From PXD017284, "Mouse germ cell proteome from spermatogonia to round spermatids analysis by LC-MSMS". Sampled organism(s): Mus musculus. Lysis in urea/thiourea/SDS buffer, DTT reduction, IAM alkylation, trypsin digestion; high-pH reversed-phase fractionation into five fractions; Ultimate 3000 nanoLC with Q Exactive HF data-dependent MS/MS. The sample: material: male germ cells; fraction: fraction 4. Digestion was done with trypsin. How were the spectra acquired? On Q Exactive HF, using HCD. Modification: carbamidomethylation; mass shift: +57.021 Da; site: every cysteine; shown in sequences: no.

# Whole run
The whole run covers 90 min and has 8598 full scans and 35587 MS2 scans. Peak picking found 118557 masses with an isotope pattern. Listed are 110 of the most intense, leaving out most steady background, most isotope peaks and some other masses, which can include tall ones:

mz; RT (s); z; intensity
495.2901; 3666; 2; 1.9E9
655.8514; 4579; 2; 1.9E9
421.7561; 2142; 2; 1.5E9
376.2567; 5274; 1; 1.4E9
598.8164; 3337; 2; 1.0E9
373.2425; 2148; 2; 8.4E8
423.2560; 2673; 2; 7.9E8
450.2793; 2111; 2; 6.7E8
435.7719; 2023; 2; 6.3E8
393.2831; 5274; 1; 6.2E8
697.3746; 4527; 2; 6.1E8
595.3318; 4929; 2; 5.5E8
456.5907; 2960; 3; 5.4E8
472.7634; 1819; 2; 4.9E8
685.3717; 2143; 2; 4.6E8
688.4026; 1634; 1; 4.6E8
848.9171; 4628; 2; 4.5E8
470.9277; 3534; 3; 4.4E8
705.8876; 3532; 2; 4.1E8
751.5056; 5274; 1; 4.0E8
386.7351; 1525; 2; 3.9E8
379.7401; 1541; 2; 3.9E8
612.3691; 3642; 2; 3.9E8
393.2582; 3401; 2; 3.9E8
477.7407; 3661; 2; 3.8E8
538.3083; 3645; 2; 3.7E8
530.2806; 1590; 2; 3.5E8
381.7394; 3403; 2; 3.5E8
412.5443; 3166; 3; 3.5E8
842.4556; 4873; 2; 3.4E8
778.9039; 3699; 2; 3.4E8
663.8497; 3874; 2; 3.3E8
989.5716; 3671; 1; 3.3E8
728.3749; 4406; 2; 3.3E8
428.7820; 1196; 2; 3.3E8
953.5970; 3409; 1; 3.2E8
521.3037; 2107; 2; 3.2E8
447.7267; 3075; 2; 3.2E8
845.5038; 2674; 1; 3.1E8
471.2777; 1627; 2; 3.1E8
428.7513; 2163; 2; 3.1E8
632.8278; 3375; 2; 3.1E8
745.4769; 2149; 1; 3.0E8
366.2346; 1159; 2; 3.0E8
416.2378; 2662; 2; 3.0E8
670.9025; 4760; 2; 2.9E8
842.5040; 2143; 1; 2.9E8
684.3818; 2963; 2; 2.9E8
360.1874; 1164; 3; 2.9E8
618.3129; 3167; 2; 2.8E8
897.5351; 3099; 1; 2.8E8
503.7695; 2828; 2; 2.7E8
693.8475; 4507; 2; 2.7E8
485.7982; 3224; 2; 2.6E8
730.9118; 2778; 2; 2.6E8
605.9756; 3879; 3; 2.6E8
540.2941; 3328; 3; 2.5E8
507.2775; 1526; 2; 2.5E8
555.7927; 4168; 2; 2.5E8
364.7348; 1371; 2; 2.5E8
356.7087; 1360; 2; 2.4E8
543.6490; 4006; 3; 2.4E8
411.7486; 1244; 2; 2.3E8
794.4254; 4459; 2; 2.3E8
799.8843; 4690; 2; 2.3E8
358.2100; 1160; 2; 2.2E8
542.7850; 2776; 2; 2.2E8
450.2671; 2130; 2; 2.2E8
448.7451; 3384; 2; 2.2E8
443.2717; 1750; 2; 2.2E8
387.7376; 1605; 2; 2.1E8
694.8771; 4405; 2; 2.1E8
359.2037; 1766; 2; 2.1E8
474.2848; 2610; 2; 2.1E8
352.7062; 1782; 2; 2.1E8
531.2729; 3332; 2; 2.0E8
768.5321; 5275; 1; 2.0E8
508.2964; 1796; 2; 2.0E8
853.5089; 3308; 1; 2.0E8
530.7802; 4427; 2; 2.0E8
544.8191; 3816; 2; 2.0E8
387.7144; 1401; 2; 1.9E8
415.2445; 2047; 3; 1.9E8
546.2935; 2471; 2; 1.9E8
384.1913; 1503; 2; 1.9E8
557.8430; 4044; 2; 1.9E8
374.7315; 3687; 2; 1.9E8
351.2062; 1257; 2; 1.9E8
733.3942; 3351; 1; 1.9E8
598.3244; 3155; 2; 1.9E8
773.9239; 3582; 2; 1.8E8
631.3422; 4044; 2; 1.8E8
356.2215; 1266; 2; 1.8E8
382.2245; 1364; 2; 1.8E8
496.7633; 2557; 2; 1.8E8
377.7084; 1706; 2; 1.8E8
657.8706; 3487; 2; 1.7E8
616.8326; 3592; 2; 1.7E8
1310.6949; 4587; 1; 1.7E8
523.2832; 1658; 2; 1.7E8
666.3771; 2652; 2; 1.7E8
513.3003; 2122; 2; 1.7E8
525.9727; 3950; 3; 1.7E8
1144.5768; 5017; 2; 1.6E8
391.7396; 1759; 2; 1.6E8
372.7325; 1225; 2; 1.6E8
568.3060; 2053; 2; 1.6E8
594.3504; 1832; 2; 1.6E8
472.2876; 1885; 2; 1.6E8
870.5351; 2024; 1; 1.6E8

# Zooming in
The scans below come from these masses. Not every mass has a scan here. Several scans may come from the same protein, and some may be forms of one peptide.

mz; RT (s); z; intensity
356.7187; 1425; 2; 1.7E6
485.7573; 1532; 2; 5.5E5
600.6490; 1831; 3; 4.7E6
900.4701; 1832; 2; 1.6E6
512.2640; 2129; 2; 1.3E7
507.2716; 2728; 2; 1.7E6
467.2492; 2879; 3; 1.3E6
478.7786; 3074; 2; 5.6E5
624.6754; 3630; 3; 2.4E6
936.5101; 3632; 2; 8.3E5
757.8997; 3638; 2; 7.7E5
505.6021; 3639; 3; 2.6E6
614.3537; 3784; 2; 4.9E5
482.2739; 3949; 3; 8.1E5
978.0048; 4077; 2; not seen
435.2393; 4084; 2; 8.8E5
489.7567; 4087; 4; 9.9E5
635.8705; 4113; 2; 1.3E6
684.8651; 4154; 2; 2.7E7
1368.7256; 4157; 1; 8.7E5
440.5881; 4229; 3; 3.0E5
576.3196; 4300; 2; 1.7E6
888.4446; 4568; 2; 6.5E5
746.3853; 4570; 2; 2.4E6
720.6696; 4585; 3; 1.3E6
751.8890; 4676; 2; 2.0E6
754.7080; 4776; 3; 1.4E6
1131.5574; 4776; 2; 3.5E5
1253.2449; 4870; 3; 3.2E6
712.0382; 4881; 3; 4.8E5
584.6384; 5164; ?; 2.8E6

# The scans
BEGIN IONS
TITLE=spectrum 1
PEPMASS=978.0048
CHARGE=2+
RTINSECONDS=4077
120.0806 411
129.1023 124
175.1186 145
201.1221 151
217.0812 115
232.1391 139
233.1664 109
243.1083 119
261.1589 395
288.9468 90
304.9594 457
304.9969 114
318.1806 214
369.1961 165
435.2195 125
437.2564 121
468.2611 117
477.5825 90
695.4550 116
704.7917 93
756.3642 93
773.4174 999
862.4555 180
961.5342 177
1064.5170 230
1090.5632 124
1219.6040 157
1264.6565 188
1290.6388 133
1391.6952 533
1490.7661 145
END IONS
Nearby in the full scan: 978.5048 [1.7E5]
Rank 1: FLGFVTAEEVTGVHVHGR
Probability correct: 0.99
Other candidates: none
Identified fragments: 120.0806: immonium F | 175.1186: y1 | 201.1221: int(VT) | 232.1391: y2 | 233.1664: a2 | 261.1589: b2 | 318.1806: b3 | 369.1961: y3 | 468.2611: y4 | 862.4555: y8 | 961.5342: y9 | 1090.5632: y10 | 1219.6040: y11 | 1290.6388: y12 | 1391.6952: y13 | 1490.7661: y14

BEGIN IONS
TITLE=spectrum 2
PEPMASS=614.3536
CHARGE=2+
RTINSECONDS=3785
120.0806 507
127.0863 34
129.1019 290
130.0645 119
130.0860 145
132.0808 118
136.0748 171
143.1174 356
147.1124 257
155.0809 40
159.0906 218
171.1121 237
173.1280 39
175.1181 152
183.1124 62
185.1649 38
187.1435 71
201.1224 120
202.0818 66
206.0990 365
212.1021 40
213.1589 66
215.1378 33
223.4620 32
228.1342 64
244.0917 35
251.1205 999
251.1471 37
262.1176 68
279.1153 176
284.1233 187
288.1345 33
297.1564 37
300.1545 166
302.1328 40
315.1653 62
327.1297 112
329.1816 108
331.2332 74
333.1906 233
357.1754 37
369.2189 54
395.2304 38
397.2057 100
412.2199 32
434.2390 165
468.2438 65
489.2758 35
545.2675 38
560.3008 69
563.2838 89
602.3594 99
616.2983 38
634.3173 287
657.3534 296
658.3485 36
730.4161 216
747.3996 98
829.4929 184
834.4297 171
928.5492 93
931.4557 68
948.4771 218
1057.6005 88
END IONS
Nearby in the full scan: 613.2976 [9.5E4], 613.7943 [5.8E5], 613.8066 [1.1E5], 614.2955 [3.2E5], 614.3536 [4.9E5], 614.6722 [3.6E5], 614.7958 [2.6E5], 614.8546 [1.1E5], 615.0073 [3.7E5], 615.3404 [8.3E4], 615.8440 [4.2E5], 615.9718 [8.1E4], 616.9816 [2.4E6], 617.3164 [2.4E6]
Rank 1: GIEVVQLNLSR
Probability correct: 0.99
Other candidates: none
Identified fragments: 143.1174: a2 | 171.1121: b2 | 175.1181: y1 | 300.1545: b3 | 489.2758: y4 | 602.3594: y5 | 730.4161: y6 | 829.4929: y7 | 928.5492: y8 | 1057.6005: y9

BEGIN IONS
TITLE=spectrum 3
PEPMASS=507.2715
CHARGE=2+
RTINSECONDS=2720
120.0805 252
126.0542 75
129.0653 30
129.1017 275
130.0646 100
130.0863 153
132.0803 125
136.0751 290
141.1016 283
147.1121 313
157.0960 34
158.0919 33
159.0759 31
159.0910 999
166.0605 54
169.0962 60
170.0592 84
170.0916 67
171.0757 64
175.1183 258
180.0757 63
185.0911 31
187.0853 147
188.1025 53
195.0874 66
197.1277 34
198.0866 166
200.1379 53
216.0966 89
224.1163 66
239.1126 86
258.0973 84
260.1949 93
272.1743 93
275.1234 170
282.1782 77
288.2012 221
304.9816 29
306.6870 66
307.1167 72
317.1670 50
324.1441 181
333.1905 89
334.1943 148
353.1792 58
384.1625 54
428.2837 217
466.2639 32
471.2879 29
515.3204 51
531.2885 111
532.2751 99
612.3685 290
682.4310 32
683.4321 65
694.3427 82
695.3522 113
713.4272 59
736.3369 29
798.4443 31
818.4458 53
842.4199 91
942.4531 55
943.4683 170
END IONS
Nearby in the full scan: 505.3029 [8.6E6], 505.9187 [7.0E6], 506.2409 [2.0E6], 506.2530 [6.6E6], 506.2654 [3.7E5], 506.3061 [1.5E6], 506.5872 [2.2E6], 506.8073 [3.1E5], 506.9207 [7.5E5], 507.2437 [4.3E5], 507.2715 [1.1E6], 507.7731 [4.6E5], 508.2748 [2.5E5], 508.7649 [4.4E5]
Rank 1: QSWPSPALK
Probability correct: 0.99
Other candidates: none
Identified fragments: 129.1017: y1-H2O | 130.0863: y1-NH3 | 147.1121: y1 | 159.0910: immonium W | 188.1025: a2 | 198.0866: b2-H2O | 216.0966: b2 | 260.1949: y2 | 282.1782: int(PAL) | 306.6870: y6++ | 353.1792: int(PSPA) | 384.1625: b3-H2O | 428.2837: y4 | 466.2639: int(PSPAL) | 515.3204: y5 | 612.3685: y6 | 736.3369: b7-H2O | 798.4443: y7

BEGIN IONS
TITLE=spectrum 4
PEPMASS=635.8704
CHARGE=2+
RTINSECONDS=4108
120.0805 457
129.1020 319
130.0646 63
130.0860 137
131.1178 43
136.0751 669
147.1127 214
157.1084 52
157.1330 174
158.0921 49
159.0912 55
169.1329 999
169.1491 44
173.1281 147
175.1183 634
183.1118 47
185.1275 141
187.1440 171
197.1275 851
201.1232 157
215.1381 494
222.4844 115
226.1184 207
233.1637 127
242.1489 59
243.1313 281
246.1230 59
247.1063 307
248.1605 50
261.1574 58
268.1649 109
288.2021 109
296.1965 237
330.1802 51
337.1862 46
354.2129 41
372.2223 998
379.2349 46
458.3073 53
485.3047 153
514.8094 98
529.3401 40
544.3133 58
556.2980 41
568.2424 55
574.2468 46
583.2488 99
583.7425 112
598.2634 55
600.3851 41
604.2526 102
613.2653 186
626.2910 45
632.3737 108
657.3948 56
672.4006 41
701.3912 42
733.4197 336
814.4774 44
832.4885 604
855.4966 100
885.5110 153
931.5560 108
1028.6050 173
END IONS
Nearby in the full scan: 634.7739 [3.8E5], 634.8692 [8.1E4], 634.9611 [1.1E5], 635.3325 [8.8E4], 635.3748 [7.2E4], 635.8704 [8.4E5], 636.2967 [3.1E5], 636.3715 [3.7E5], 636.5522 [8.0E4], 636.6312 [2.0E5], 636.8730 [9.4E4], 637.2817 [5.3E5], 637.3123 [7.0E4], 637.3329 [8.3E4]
Rank 1: LEPVVTFLPQK
Probability correct: 0.99
Other candidates: none
Identified fragments: 120.0805: immonium F | 129.1020: y1-H2O | 130.0860: y1-NH3 | 147.1127: y1 | 215.1381: a2 | 243.1313: b2 | 296.1965: int(PVV) | 354.2129: y3-H2O | 372.2223: y3 | 485.3047: y4 | 514.8094: y9++ | 544.3133: int(PVVTF) | 632.3737: y5 | 657.3948: int(PVVTFL) | 733.4197: y6 | 814.4774: y7-H2O | 832.4885: y7 | 931.5560: y8 | 1028.6050: y9

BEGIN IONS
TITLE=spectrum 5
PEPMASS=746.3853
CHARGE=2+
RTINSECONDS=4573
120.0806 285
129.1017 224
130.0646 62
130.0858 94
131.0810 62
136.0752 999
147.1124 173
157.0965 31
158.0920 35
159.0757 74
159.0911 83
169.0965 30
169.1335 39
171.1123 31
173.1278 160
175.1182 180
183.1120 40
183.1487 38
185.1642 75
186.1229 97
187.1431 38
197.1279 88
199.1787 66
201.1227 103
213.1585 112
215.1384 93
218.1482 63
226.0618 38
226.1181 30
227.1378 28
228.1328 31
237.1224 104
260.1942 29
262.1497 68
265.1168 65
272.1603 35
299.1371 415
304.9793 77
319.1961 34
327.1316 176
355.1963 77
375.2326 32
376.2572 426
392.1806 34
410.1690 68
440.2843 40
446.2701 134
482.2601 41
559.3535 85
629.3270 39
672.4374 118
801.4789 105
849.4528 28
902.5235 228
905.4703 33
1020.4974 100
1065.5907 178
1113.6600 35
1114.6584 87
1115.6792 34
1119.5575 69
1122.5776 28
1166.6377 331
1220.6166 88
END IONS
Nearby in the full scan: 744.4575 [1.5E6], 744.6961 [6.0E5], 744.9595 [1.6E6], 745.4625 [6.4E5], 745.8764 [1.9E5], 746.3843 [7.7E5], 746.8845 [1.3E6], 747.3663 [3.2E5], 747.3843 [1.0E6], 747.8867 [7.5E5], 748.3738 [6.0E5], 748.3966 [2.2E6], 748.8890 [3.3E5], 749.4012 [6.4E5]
Rank 1: SAITVDYIFYTAK
Probability correct: 0.99
Other candidates: none
Identified fragments: 120.0806: immonium F | 129.1017: y1-H2O | 130.0858: y1-NH3 | 131.0810: a2 | 136.0752: immonium Y | 147.1124: y1 | 159.0757: b2 | 201.1227: y2-NH3 | 218.1482: y2 | 272.1603: b3 | 319.1961: y3 | 355.1963: b4-H2O | 392.1806: int(DYI) | 482.2601: y4 | 629.3270: y5 | 905.4703: y7 | 1020.4974: y8 | 1119.5575: y9 | 1220.6166: y10

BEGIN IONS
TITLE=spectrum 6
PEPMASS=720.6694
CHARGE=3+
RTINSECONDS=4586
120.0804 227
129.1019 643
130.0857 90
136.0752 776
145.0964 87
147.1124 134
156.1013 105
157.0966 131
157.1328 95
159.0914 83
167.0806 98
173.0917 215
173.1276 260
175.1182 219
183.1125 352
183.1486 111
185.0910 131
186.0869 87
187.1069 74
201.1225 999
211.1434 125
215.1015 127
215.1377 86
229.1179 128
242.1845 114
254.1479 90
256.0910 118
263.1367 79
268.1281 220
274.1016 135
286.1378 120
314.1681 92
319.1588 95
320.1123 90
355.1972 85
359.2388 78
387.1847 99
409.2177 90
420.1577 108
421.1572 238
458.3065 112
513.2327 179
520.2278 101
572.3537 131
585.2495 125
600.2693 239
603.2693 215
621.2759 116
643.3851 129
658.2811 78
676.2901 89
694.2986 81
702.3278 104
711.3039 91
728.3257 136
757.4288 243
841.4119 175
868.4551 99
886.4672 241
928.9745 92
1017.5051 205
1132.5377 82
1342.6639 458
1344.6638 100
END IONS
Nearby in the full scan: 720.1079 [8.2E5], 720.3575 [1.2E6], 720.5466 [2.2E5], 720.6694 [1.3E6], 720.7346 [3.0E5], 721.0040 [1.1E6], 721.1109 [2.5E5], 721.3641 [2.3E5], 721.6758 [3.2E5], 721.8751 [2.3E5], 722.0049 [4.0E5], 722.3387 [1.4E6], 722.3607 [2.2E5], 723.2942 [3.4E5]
Rank 1: no reliable match

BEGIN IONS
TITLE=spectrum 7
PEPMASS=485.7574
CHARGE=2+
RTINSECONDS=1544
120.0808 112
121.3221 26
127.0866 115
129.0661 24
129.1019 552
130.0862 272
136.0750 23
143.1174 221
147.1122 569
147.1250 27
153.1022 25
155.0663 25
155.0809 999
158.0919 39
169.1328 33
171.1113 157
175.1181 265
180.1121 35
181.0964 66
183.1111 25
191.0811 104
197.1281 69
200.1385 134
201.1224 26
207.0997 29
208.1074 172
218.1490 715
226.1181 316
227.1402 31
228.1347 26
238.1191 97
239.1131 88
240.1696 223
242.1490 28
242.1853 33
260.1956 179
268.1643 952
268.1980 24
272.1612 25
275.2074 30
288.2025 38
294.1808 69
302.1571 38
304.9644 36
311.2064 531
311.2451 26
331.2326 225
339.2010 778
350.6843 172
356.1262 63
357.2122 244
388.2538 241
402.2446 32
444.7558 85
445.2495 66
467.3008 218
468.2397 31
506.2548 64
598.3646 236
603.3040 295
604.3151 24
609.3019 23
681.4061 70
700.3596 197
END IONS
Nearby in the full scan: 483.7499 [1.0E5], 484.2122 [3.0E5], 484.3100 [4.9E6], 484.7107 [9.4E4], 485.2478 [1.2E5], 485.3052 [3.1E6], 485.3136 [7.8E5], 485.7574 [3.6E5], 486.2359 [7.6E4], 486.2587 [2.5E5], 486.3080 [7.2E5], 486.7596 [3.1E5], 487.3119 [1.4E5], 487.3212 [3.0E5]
Rank 1: QPM[Oxidation]PVNIR
Probability correct: 0.90
Other candidates: none
Identified fragments: 158.0919: y1-NH3 | 175.1181: y1 | 208.1074: b2-H2O | 226.1181: b2 | 288.2025: y2 | 356.1262: b3-NH3 | 402.2446: y3 | 598.3646: y5 | 681.4061: y6-CH4SO

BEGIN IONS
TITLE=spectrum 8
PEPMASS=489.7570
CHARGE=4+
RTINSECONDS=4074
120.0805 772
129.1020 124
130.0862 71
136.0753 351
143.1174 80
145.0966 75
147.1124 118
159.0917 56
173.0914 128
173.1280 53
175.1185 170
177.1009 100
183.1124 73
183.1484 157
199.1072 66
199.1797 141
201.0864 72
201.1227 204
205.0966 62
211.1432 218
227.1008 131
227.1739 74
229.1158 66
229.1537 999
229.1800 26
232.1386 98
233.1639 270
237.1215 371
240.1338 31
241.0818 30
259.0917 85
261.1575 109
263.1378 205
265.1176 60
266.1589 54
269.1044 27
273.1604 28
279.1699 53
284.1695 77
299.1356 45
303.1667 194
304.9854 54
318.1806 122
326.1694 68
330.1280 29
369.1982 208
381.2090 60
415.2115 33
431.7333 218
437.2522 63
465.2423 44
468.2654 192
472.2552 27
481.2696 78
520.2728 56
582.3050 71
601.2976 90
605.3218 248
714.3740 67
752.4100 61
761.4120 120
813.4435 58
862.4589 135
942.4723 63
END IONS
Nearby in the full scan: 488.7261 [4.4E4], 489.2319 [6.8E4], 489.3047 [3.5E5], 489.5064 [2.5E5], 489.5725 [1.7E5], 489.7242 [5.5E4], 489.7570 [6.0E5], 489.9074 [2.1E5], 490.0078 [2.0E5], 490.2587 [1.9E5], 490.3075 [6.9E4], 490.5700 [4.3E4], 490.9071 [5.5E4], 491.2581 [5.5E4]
Rank 1: FLGFVTAEEVTGVHVHGR via the M+1 peak
Probability correct: 0.99
Other candidates: none
Identified fragments: 120.0805: immonium F | 175.1185: y1 | 232.1386: y2 | 233.1639: a2 | 261.1575: b2 | 303.1667: y5++ | 318.1806: b3 | 330.1280: int(AEE) | 369.1982: y3 | 381.2090: y7++ | 431.7333: y8++ | 437.2522: a4 | 465.2423: b4 | 468.2654: y4 | 472.2552: y9-H2O++ | 481.2696: y9++ | 601.2976: y11-H2O++ | 605.3218: y5 | 761.4120: y7 | 862.4589: y8

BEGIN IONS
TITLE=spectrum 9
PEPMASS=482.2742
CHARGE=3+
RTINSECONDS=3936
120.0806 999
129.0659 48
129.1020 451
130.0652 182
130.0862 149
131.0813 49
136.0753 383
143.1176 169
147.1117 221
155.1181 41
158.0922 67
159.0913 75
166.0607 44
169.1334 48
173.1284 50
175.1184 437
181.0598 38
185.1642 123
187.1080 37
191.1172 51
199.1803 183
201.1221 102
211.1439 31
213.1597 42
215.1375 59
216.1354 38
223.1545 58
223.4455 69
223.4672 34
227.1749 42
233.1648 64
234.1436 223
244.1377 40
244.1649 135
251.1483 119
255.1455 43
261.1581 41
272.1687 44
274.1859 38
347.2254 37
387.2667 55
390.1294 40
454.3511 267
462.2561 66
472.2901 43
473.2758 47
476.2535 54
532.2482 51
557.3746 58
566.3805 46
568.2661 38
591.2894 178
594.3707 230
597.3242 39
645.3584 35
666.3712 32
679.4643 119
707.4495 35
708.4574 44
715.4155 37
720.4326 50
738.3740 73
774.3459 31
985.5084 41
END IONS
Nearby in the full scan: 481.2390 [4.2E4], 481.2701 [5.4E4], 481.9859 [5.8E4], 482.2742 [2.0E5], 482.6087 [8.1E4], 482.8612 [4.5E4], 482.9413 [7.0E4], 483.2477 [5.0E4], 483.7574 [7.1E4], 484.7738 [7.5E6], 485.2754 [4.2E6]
Rank 1: LLRPNIFEDISK
Probability correct: 0.99
Other candidates: none
Identified fragments: 120.0806: immonium F | 129.1020: y1-H2O | 130.0862: y1-NH3 | 147.1117: y1 | 199.1803: a2 | 216.1354: y2-H2O | 227.1749: b2 | 234.1436: y2 | 347.2254: y3 | 462.2561: y4 | 591.2894: y5 | 594.3707: b5 | 666.3712: y11++ | 707.4495: b6 | 738.3740: y6

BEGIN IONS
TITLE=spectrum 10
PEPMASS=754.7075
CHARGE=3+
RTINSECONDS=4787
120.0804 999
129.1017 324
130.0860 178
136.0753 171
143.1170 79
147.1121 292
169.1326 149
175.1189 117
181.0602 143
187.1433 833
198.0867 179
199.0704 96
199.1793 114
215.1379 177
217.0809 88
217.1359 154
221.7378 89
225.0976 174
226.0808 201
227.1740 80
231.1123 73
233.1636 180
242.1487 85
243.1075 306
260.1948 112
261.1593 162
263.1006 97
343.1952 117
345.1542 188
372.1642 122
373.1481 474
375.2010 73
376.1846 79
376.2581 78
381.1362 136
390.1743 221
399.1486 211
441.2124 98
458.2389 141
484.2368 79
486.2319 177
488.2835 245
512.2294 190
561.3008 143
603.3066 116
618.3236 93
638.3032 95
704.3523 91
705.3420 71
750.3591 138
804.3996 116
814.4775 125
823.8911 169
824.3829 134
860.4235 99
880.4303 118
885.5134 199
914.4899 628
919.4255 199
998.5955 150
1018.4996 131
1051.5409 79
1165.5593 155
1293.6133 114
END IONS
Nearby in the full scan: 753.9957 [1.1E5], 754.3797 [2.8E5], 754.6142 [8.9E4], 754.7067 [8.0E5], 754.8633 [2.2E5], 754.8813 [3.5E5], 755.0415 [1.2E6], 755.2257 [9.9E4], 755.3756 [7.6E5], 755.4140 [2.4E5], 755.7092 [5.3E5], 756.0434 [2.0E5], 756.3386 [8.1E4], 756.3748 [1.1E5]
Rank 1: QNFLLFDMTTHPLTN[Deamidated]NNIK
Probability correct: 0.85
Other candidates: QNFLLFDMTTHPLTNNN[Deamidated]IK (0.05); QNFLLFDMTTHPLTNN[Deamidated]NIK (0.05)
Identified fragments for the leading candidate: 120.0804: immonium F | 129.1017: y1-H2O | 130.0860: y1-NH3 | 147.1121: y1 | 187.1433: int(LT-CO) | 199.0704: int(TN[Deamidated]-H2O) | 199.1793: int(LL-CO) | 215.1379: int(LT) | 217.0809: int(TN[Deamidated]) | 225.0976: b2-H2O | 226.0808: b2-NH3 | 227.1740: int(LL) | 233.1636: int(FL-CO) | 243.1075: b2 | 260.1948: y2 | 261.1593: int(FL) | 263.1006: int(FD) | 372.1642: b3-H2O | 373.1481: b3-NH3 | 375.2010: int(NFL) | 376.1846: int(LFD) | 390.1743: b3 | 486.2319: b4-NH3 | 488.2835: y4 | 603.3066: y5 | 618.3236: y11-H2O++ | 704.3523: y6 | 750.3591: y13++ | 823.8911: y14++ | 860.4235: b7-H2O | 880.4303: y15++ | 914.4899: y8 | 1051.5409: y9

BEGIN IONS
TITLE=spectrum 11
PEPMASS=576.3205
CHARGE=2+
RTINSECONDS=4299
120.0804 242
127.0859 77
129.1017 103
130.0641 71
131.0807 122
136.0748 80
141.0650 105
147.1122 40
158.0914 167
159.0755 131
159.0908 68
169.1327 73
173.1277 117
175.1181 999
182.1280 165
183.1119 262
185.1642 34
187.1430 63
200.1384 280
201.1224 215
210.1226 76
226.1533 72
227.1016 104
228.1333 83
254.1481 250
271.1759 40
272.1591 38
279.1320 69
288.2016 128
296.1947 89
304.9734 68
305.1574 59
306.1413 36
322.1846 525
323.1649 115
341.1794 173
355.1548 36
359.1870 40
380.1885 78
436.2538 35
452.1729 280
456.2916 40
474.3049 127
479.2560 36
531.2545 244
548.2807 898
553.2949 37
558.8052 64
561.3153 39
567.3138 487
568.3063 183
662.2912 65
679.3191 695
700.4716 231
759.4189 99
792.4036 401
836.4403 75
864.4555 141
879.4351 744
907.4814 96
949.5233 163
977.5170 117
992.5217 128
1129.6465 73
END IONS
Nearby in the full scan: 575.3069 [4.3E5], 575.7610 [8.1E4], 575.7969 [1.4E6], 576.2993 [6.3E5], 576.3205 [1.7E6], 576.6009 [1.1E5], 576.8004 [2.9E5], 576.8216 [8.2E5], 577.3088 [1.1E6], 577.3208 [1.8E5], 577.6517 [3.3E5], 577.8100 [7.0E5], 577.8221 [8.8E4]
Rank 1: QVSDLISVLR with a sodium ion in place of a proton (+21.982 Da); the site is not settled
Probability correct: 0.90
Other candidates: none
Identified fragments: 158.0914: y1-NH3 | 175.1181: y1 | 200.1384: a2 | 210.1226: b2-H2O | 228.1333: b2 | 271.1759: y2-NH3 | 288.2016: y2 | 452.1729: b4 | 456.2916: y4-H2O | 474.3049: y4 | 567.3138: parent-H2O++ | 700.4716: y6 | 907.4814: y8-NH3 | 949.5233: a9 | 977.5170: b9

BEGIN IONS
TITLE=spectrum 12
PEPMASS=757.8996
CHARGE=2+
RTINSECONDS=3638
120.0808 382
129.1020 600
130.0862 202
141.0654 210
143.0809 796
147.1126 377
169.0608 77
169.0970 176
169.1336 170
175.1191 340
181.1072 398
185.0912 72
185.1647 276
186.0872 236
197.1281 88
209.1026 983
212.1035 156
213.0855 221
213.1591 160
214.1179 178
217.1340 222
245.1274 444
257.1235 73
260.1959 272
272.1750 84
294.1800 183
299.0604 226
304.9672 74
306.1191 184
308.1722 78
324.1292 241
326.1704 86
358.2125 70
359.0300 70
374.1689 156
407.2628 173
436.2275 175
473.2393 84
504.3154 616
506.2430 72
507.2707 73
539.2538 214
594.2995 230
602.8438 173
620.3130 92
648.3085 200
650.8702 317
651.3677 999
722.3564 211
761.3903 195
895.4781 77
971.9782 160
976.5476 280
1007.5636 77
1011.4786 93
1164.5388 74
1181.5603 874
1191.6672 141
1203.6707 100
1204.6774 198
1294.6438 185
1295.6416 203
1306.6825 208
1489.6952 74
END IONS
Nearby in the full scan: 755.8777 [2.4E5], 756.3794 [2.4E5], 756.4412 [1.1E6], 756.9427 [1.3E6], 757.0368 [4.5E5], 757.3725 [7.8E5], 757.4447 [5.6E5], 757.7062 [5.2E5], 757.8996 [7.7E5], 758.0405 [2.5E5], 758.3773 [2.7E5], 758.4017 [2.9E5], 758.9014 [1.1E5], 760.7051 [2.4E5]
Rank 1: HAN[Deamidated]SKPFEVPFLK
Probability correct: 0.99
Other candidates: none
Identified fragments: 120.0808: immonium F | 129.1020: y1-H2O | 130.0862: y1-NH3 | 147.1126: y1 | 181.1072: a2 | 209.1026: b2 | 260.1959: y2 | 306.1191: b3-H2O | 324.1292: b3 | 326.1704: int(EVP) | 358.2125: int(PFL) | 374.1689: int(PFE) | 407.2628: y3 | 473.2393: int(PFEV) | 504.3154: y4 | 506.2430: b9++ | 539.2538: b5 | 976.5476: y8 | 1011.4786: b9 | 1191.6672: y10 | 1306.6825: y11

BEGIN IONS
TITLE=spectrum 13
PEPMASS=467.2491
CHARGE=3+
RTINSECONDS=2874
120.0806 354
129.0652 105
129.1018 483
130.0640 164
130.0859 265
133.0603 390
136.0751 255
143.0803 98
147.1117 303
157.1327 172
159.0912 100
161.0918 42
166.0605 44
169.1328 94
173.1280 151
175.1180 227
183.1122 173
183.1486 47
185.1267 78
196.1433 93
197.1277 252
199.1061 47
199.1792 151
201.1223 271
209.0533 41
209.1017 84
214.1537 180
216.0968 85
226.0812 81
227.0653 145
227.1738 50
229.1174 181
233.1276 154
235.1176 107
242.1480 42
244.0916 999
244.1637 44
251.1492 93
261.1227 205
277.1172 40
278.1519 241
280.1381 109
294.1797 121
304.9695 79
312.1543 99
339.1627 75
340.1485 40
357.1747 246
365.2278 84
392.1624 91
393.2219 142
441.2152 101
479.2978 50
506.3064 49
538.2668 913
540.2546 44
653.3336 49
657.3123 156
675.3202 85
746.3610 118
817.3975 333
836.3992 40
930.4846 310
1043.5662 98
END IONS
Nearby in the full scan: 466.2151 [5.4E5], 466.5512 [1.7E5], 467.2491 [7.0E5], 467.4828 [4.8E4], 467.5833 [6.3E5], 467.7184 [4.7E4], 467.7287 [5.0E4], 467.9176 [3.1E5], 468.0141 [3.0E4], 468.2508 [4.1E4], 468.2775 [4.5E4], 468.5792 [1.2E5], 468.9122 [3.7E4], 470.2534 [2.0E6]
Rank 1: IDQILAAHPYMK
Probability correct: 0.99
Other candidates: none
Identified fragments: 129.1018: y1-H2O | 130.0859: y1-NH3 | 136.0751: immonium Y | 147.1117: y1 | 201.1223: a2 | 229.1174: b2 | 261.1227: y2-NH3 | 278.1519: y2 | 280.1381: int(AAH) | 339.1627: b3-H2O | 340.1485: b3-NH3 | 357.1747: b3 | 392.1624: int(PYM) | 393.2219: int(LAAH) | 441.2152: y3 | 538.2668: y4 | 675.3202: y5 | 746.3610: y6 | 817.3975: y7 | 930.4846: y8 | 1043.5662: y9

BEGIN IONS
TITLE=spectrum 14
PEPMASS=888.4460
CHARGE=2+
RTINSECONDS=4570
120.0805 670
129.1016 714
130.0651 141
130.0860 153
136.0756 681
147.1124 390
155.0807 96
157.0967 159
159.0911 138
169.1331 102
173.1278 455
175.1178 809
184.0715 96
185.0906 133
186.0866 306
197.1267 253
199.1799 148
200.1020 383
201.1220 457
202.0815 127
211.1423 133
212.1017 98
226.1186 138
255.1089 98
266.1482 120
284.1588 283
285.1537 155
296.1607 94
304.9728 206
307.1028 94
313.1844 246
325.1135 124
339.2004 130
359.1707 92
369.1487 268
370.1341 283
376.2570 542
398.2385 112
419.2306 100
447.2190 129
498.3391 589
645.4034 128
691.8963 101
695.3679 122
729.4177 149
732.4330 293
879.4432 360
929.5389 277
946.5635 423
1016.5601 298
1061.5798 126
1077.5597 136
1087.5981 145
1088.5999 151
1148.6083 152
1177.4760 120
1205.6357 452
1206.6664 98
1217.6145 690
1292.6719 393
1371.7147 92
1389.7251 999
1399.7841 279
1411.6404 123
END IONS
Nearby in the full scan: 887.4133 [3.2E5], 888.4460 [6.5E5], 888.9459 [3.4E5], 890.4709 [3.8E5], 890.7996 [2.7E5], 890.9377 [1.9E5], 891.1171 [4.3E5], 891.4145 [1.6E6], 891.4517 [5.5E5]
Rank 1: QGSNPSGSDTLSFPLLR
Probability correct: 0.99
Other candidates: none
Identified fragments: 120.0805: immonium F | 157.0967: int(PS-CO) | 173.1278: int(LS-CO) | 175.1178: y1 | 184.0715: int(SN-H2O) | 185.0906: int(PS) | 186.0866: b2 | 201.1220: int(LS) | 202.0815: int(SN) | 211.1423: int(PL) | 212.1017: int(NP) | 255.1089: b3-H2O | 369.1487: b4-H2O | 370.1341: b4-NH3 | 498.3391: y4 | 645.4034: y5 | 695.3679: y13++ | 732.4330: y6 | 879.4432: parent-H2O++ | 929.5389: y8-NH3 | 946.5635: y8 | 1061.5798: y9 | 1148.6083: y10 | 1205.6357: y11 | 1292.6719: y12 | 1371.7147: y13-H2O | 1389.7251: y13

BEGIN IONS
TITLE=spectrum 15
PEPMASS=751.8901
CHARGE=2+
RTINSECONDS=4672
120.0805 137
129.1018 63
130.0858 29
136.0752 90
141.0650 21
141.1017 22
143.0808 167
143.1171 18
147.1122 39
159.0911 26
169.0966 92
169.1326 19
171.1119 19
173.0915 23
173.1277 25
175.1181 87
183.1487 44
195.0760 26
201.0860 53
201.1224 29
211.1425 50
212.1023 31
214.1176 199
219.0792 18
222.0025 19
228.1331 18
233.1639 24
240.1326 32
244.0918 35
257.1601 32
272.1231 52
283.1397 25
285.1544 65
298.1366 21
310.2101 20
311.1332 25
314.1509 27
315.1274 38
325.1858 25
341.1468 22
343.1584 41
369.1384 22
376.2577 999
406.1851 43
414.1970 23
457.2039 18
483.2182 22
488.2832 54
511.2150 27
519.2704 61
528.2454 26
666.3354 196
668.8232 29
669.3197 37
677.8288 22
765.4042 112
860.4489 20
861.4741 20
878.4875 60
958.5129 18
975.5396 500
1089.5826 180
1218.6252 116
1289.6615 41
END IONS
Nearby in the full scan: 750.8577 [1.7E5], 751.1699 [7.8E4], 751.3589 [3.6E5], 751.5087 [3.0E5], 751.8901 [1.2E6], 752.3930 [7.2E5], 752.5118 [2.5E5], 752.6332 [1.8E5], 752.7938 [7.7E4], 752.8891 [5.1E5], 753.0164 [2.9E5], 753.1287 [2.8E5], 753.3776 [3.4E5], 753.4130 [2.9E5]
Rank 1: AAAAENPLVFLCAR
Probability correct: 0.99
Other candidates: none
Identified fragments: 120.0805: immonium F | 143.0808: b2 | 173.0915: int(AE-CO) | 175.1181: y1 | 183.1487: int(PL-CO) | 201.0860: int(AE) | 211.1425: int(PL) | 212.1023: int(NP) | 214.1176: b3 | 244.0918: int(EN) | 257.1601: a4 | 272.1231: int(AAE) | 285.1544: b4 | 310.2101: int(PLV) | 315.1274: int(AEN) | 325.1858: int(NPL) | 341.1468: int(ENP) | 343.1584: int(AAAE) | 406.1851: y3 | 414.1970: b5 | 511.2150: b6-NH3 | 519.2704: y4 | 666.3354: y5 | 765.4042: y6 | 878.4875: y7 | 958.5129: y8-NH3 | 975.5396: y8 | 1089.5826: y9 | 1218.6252: y10 | 1289.6615: y11

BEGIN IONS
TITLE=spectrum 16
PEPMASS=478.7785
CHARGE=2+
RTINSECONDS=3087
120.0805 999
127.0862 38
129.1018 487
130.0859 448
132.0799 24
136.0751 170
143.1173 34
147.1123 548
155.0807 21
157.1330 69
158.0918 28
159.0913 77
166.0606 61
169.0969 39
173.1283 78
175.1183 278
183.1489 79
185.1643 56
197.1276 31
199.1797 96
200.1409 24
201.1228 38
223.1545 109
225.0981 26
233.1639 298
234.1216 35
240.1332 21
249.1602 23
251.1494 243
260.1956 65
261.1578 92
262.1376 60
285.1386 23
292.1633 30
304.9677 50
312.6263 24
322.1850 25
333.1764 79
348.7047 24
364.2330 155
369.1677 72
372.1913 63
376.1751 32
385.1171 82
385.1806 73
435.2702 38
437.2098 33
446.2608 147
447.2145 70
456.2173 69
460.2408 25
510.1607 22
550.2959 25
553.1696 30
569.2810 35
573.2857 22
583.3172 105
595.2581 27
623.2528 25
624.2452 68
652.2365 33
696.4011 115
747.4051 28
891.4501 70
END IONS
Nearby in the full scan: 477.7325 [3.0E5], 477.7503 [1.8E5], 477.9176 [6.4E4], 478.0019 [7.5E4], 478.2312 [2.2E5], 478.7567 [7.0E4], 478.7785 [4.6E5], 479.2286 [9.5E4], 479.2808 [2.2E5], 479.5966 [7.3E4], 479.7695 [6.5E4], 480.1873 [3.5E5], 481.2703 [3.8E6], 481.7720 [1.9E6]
Rank 1: FLLHLADK
Probability correct: 0.99
Other candidates: none
Identified fragments: 120.0805: immonium F | 129.1018: y1-H2O | 130.0859: y1-NH3 | 147.1123: y1 | 223.1545: int(LH-CO) | 233.1639: a2 | 251.1494: int(LH) | 261.1578: b2 | 262.1376: y2 | 292.1633: y5++ | 322.1850: int(HLA) | 333.1764: y3 | 348.7047: y6++ | 364.2330: int(LLH) | 435.2702: int(LHLA) | 437.2098: int(HLAD) | 446.2608: y4 | 583.3172: y5 | 696.4011: y6

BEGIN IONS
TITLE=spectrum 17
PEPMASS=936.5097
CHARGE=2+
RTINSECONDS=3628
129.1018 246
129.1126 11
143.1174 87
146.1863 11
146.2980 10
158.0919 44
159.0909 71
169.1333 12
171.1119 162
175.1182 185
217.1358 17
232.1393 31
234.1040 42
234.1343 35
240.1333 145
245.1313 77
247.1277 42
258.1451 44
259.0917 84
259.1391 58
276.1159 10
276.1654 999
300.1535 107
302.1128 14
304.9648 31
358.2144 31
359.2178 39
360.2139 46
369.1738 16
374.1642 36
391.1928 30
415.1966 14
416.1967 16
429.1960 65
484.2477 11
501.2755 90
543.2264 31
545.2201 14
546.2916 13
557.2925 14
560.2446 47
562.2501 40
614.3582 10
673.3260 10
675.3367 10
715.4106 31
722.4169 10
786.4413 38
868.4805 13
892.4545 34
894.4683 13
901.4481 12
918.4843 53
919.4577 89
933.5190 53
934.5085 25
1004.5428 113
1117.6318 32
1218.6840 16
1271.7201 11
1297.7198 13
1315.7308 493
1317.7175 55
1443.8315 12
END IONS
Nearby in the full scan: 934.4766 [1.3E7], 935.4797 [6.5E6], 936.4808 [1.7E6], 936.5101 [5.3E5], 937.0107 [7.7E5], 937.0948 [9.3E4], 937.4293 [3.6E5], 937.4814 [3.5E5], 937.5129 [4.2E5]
Rank 1: GLEEKPTIAFATIPAASR
Probability correct: 0.99
Other candidates: none
Identified fragments: 129.1126: immonium R | 143.1174: a2 | 158.0919: y1-NH3 | 171.1119: b2 | 175.1182: y1 | 240.1333: int(PAA) | 300.1535: b3 | 391.1928: int(AFAT) | 429.1960: b4 | 484.2477: y5-NH3 | 501.2755: y5 | 557.2925: b5 | 614.3582: y6 | 715.4106: y7 | 722.4169: y14++ | 786.4413: y8 | 868.4805: b8 | 933.5190: y9 | 1004.5428: y10 | 1117.6318: y11 | 1218.6840: y12 | 1297.7198: y13-H2O | 1315.7308: y13 | 1443.8315: y14

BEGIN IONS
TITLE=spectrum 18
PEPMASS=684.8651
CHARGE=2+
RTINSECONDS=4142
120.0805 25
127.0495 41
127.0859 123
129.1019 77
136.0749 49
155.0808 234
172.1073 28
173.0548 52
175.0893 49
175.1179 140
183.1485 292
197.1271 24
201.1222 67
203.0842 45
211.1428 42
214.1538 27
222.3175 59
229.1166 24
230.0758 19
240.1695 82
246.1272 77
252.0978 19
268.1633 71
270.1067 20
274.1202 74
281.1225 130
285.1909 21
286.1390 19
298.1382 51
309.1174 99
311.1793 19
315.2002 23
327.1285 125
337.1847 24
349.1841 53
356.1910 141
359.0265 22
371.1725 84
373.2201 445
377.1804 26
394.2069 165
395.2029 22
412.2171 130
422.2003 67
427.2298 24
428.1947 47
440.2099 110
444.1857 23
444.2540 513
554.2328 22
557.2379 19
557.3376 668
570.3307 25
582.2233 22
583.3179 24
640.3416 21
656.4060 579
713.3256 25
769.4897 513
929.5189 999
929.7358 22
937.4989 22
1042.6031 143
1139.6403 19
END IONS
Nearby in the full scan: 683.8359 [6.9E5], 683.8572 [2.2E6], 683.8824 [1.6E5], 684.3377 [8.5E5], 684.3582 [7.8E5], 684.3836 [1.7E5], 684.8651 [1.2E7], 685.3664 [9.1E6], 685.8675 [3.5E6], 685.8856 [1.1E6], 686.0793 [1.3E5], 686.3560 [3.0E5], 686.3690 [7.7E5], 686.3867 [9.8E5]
Rank 1: GDGPICLVLAPTR
Probability correct: 0.99
Other candidates: none
Identified fragments: 127.0859: int(GP-CO) | 155.0808: int(GP) | 173.0548: b2 | 175.1179: y1 | 183.1485: int(PI-CO) | 211.1428: int(PI) | 230.0758: b3 | 246.1272: int(IC-CO) | 268.1633: int(GPI) | 270.1067: int(DGP) | 274.1202: int(IC) | 309.1174: b4-H2O | 327.1285: b4 | 356.1910: y3-NH3 | 371.1725: int(PIC) | 373.2201: y3 | 412.2171: a5 | 422.2003: b5-H2O | 427.2298: y4-NH3 | 428.1947: int(GPIC) | 440.2099: b5 | 444.2540: y4 | 557.3376: y5 | 570.3307: y10++ | 656.4060: y6 | 713.3256: b7 | 769.4897: y7 | 929.5189: y8 | 1042.6031: y9

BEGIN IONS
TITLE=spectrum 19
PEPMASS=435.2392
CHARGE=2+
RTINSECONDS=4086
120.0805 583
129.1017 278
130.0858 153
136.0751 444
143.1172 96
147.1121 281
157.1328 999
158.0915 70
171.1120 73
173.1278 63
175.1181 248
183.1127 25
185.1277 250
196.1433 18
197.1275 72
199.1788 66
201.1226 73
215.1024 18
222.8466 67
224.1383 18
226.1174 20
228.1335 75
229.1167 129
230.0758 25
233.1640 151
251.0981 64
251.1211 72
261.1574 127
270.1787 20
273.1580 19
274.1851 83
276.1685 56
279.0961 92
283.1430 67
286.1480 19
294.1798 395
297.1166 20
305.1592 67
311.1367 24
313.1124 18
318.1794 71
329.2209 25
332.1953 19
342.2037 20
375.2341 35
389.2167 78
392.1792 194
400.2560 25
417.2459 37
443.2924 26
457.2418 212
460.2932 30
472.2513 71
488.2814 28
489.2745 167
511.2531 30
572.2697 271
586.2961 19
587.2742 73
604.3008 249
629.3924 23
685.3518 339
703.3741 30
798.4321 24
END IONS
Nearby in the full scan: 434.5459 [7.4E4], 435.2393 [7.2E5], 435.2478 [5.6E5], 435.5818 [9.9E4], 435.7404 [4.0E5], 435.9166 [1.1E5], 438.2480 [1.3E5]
Rank 1: ALIDYFK
Probability correct: 0.98
Other candidates: none
Identified fragments: 120.0805: immonium F | 129.1017: y1-H2O | 130.0858: y1-NH3 | 136.0751: immonium Y | 147.1121: y1 | 157.1328: a2 | 185.1277: b2 | 201.1226: int(ID-CO) | 229.1167: int(ID) | 276.1685: y2-H2O | 279.0961: int(DY) | 283.1430: int(YF-CO) | 294.1798: y2 | 311.1367: int(YF) | 342.2037: int(LID) | 392.1792: int(IDY) | 457.2418: y3 | 572.2697: y4 | 685.3518: y5 | 798.4321: y6
Apparently also in the isolation window: FLAVGLVDNTVR, charge 3, m/z 435.25; its peaks: 175.1181: y1 | 261.1574: b2 | 274.1851: y2 | 332.1953: b3 | 375.2341: y3 | 488.2814: b5 | 489.2745: y4 | 604.3008: y5 | 703.3741: y6

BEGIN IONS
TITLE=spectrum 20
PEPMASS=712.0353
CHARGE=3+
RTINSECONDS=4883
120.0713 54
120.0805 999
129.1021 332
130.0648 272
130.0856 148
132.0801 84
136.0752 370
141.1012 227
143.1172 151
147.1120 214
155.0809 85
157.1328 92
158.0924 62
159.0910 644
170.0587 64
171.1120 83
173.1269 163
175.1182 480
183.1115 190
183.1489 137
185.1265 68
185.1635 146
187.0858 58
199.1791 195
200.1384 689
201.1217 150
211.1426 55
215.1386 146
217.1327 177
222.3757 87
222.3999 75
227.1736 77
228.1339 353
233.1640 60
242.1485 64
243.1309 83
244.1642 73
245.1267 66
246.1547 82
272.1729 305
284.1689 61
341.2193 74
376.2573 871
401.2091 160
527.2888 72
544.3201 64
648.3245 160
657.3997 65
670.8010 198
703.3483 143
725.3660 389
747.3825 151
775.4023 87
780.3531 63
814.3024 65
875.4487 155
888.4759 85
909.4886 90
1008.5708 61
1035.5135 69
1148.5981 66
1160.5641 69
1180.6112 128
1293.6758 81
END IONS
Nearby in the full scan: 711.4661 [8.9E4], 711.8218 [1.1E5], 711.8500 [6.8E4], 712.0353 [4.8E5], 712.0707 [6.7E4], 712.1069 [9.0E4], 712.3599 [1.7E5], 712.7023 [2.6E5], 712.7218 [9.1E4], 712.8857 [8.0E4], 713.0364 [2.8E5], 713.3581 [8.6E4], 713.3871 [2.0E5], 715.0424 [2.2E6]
Rank 1: NLLENAWLN[Deamidated]GVALPTWGHK
Probability correct: 0.75
Other candidates: none
Identified fragments: 129.1021: y1-H2O | 130.0856: y1-NH3 | 147.1120: y1 | 159.0910: immonium W | 200.1384: a2 | 228.1339: b2 | 284.1689: y2 | 341.2193: b3 | 725.3660: y6 | 909.4886: y8 | 1008.5708: y9 | 1180.6112: y11 | 1293.6758: y12

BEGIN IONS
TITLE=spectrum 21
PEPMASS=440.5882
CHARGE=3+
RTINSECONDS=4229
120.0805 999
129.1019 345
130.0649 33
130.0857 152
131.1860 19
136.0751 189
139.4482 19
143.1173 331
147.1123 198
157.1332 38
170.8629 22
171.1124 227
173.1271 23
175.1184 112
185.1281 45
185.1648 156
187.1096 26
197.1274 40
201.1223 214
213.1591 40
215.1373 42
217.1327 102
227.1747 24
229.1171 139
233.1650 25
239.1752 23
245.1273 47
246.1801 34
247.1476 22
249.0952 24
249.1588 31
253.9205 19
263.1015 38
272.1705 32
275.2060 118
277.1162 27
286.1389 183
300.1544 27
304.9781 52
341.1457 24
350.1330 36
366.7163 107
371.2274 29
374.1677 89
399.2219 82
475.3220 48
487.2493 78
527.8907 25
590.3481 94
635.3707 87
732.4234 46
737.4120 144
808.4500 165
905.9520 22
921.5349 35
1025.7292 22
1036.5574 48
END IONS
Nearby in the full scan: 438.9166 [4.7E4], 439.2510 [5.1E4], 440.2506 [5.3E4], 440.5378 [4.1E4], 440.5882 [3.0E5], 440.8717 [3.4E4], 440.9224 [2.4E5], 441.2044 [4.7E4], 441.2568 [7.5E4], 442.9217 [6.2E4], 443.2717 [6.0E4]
Rank 1: IGLDLAFDSLKK
Probability correct: 0.99
Other candidates: none
Identified fragments: 120.0805: immonium F | 129.1019: y1-H2O | 130.0857: y1-NH3 | 143.1173: a2 | 147.1123: y1 | 157.1332: int(LA-CO) | 171.1124: b2 | 173.1271: int(SL-CO) | 185.1281: int(LA) | 201.1223: int(SL) | 229.1171: int(LD) | 263.1015: int(FD) | 275.2060: y2 | 286.1389: int(GLD) | 300.1544: int(DLA) | 350.1330: int(FDS) | 371.2274: a4 | 399.2219: b4 | 475.3220: y4 | 590.3481: y5 | 737.4120: y6 | 808.4500: y7 | 921.5349: y8 | 1036.5574: y9

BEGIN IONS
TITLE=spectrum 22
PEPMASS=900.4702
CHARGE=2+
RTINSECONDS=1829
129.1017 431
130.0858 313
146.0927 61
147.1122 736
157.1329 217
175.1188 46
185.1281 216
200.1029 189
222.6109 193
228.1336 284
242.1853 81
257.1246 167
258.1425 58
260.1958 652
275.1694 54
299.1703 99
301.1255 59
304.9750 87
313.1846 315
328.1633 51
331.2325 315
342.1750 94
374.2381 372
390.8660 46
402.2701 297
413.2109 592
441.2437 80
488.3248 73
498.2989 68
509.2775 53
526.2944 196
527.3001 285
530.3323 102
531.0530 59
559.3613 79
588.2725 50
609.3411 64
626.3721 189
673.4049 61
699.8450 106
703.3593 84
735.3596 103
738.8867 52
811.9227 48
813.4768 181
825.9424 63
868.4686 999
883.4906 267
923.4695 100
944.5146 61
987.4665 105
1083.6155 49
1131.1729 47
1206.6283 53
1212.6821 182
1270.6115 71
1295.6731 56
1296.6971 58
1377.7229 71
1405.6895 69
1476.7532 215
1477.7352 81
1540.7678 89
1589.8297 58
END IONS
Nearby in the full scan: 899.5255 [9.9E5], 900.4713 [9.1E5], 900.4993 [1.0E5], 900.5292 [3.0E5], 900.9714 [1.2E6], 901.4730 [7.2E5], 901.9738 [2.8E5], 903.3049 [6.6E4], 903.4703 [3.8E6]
Rank 1: LAQQM[Oxidation]ENRPSVQAALK
Probability correct: 0.99
Other candidates: none
Identified fragments: 129.1017: y1-H2O | 130.0858: y1-NH3 | 147.1122: y1 | 157.1329: a2 | 185.1281: b2 | 242.1853: y2-H2O | 260.1958: y2 | 299.1703: int(VQA) | 313.1846: b3 | 331.2325: y3 | 402.2701: y4 | 441.2437: b4 | 530.3323: y5 | 588.2725: b5 | 699.8450: b12++ | 735.3596: b13++ | 813.4768: y8 | 868.4686: parent-CH4SO++ | 923.4695: b8-CH4SO | 987.4665: b8 | 1083.6155: y10 | 1212.6821: y11 | 1270.6115: b11 | 1476.7532: b14-CH4SO | 1540.7678: b14 | 1589.8297: b15-CH4SO

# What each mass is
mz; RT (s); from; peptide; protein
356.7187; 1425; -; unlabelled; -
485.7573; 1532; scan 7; QPM[Oxidation]PVNIR; Chtop
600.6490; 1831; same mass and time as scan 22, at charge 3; LAQQM[Oxidation]ENRPSVQAALK; Chtop
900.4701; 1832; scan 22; LAQQM[Oxidation]ENRPSVQAALK; Chtop
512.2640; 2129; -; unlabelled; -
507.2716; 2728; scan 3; QSWPSPALK; Ankle2
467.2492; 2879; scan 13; IDQILAAHPYMK; N4bp1
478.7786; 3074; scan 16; FLLHLADK; N4bp1
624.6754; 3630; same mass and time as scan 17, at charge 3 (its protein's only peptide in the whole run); GLEEKPTIAFATIPAASR; Foxk1 (rests on one peptide)
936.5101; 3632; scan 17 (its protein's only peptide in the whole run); GLEEKPTIAFATIPAASR; Foxk1 (rests on one peptide)
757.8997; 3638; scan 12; HAN[Deamidated]SKPFEVPFLK; Nudt5
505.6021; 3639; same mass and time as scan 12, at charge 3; HAN[Deamidated]SKPFEVPFLK; Nudt5
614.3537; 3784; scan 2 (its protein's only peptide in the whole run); GIEVVQLNLSR; Itpk1 (rests on one peptide)
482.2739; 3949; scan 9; LLRPNIFEDISK; Spg11
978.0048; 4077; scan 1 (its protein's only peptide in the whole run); FLGFVTAEEVTGVHVHGR; Zmym1 (rests on one peptide)
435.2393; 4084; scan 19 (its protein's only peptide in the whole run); ALIDYFK; Aff3 (rests on one peptide)
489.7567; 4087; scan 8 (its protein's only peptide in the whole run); FLGFVTAEEVTGVHVHGR via the M+1 peak; Zmym1 (rests on one peptide)
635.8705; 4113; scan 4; LEPVVTFLPQK; Wrap53
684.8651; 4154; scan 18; GDGPICLVLAPTR; Ddx5 (or a close relative)
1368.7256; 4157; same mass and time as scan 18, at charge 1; GDGPICLVLAPTR; Ddx5 (or a close relative)
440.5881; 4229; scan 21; IGLDLAFDSLKK; Spg11
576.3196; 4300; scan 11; QVSDLISVLR, carrying a sodium ion in place of a proton (+21.982 Da) at an undetermined site; Ddx5
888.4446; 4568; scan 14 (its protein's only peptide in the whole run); QGSNPSGSDTLSFPLLR; Ankib1 (rests on one peptide)
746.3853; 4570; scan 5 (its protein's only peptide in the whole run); SAITVDYIFYTAK; Angel2 (rests on one peptide)
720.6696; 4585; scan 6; unlabelled; -
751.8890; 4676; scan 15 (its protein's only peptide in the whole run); AAAAENPLVFLCAR; Mis18a (rests on one peptide)
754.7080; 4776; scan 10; QNFLLFDMTTHPLTN[Deamidated]NNIK (site uncertain); Golph3
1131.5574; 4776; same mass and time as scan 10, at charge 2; QNFLLFDMTTHPLTN[Deamidated]NNIK (site uncertain); Golph3
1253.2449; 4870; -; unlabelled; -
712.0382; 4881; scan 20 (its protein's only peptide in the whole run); NLLENAWLN[Deamidated]GVALPTWGHK (uncertain); Uncharacterized protein C15orf39 homolog (Q3TEI4), if the peptide is right (rests on one peptide)
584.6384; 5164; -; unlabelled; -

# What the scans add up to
- Scans 7 and 22: 2 peptides of Chromatin target of PRMT1 protein (Chtop, Q9CY57). These scans cover residues 31-38 and 55-70 of its 249 residues.
- Scans 9 and 21: 2 peptides of Spatacsin (Spg11, Q3UHA3). These scans cover residues 717-728 and 2359-2370 of its 2430 residues.
- Scans 11 and 18: 2 peptides of Probable ATP-dependent RNA helicase DDX5 (Ddx5, Q61656). These scans cover residues 165-177 and 452-461 of its 614 residues. 1 of the peptides could also come from a close relative.
- Scans 13 and 16: 2 peptides of NEDD4-binding protein 1 (N4bp1, Q6A037). These scans cover residues 705-712 and 871-882 of its 893 residues.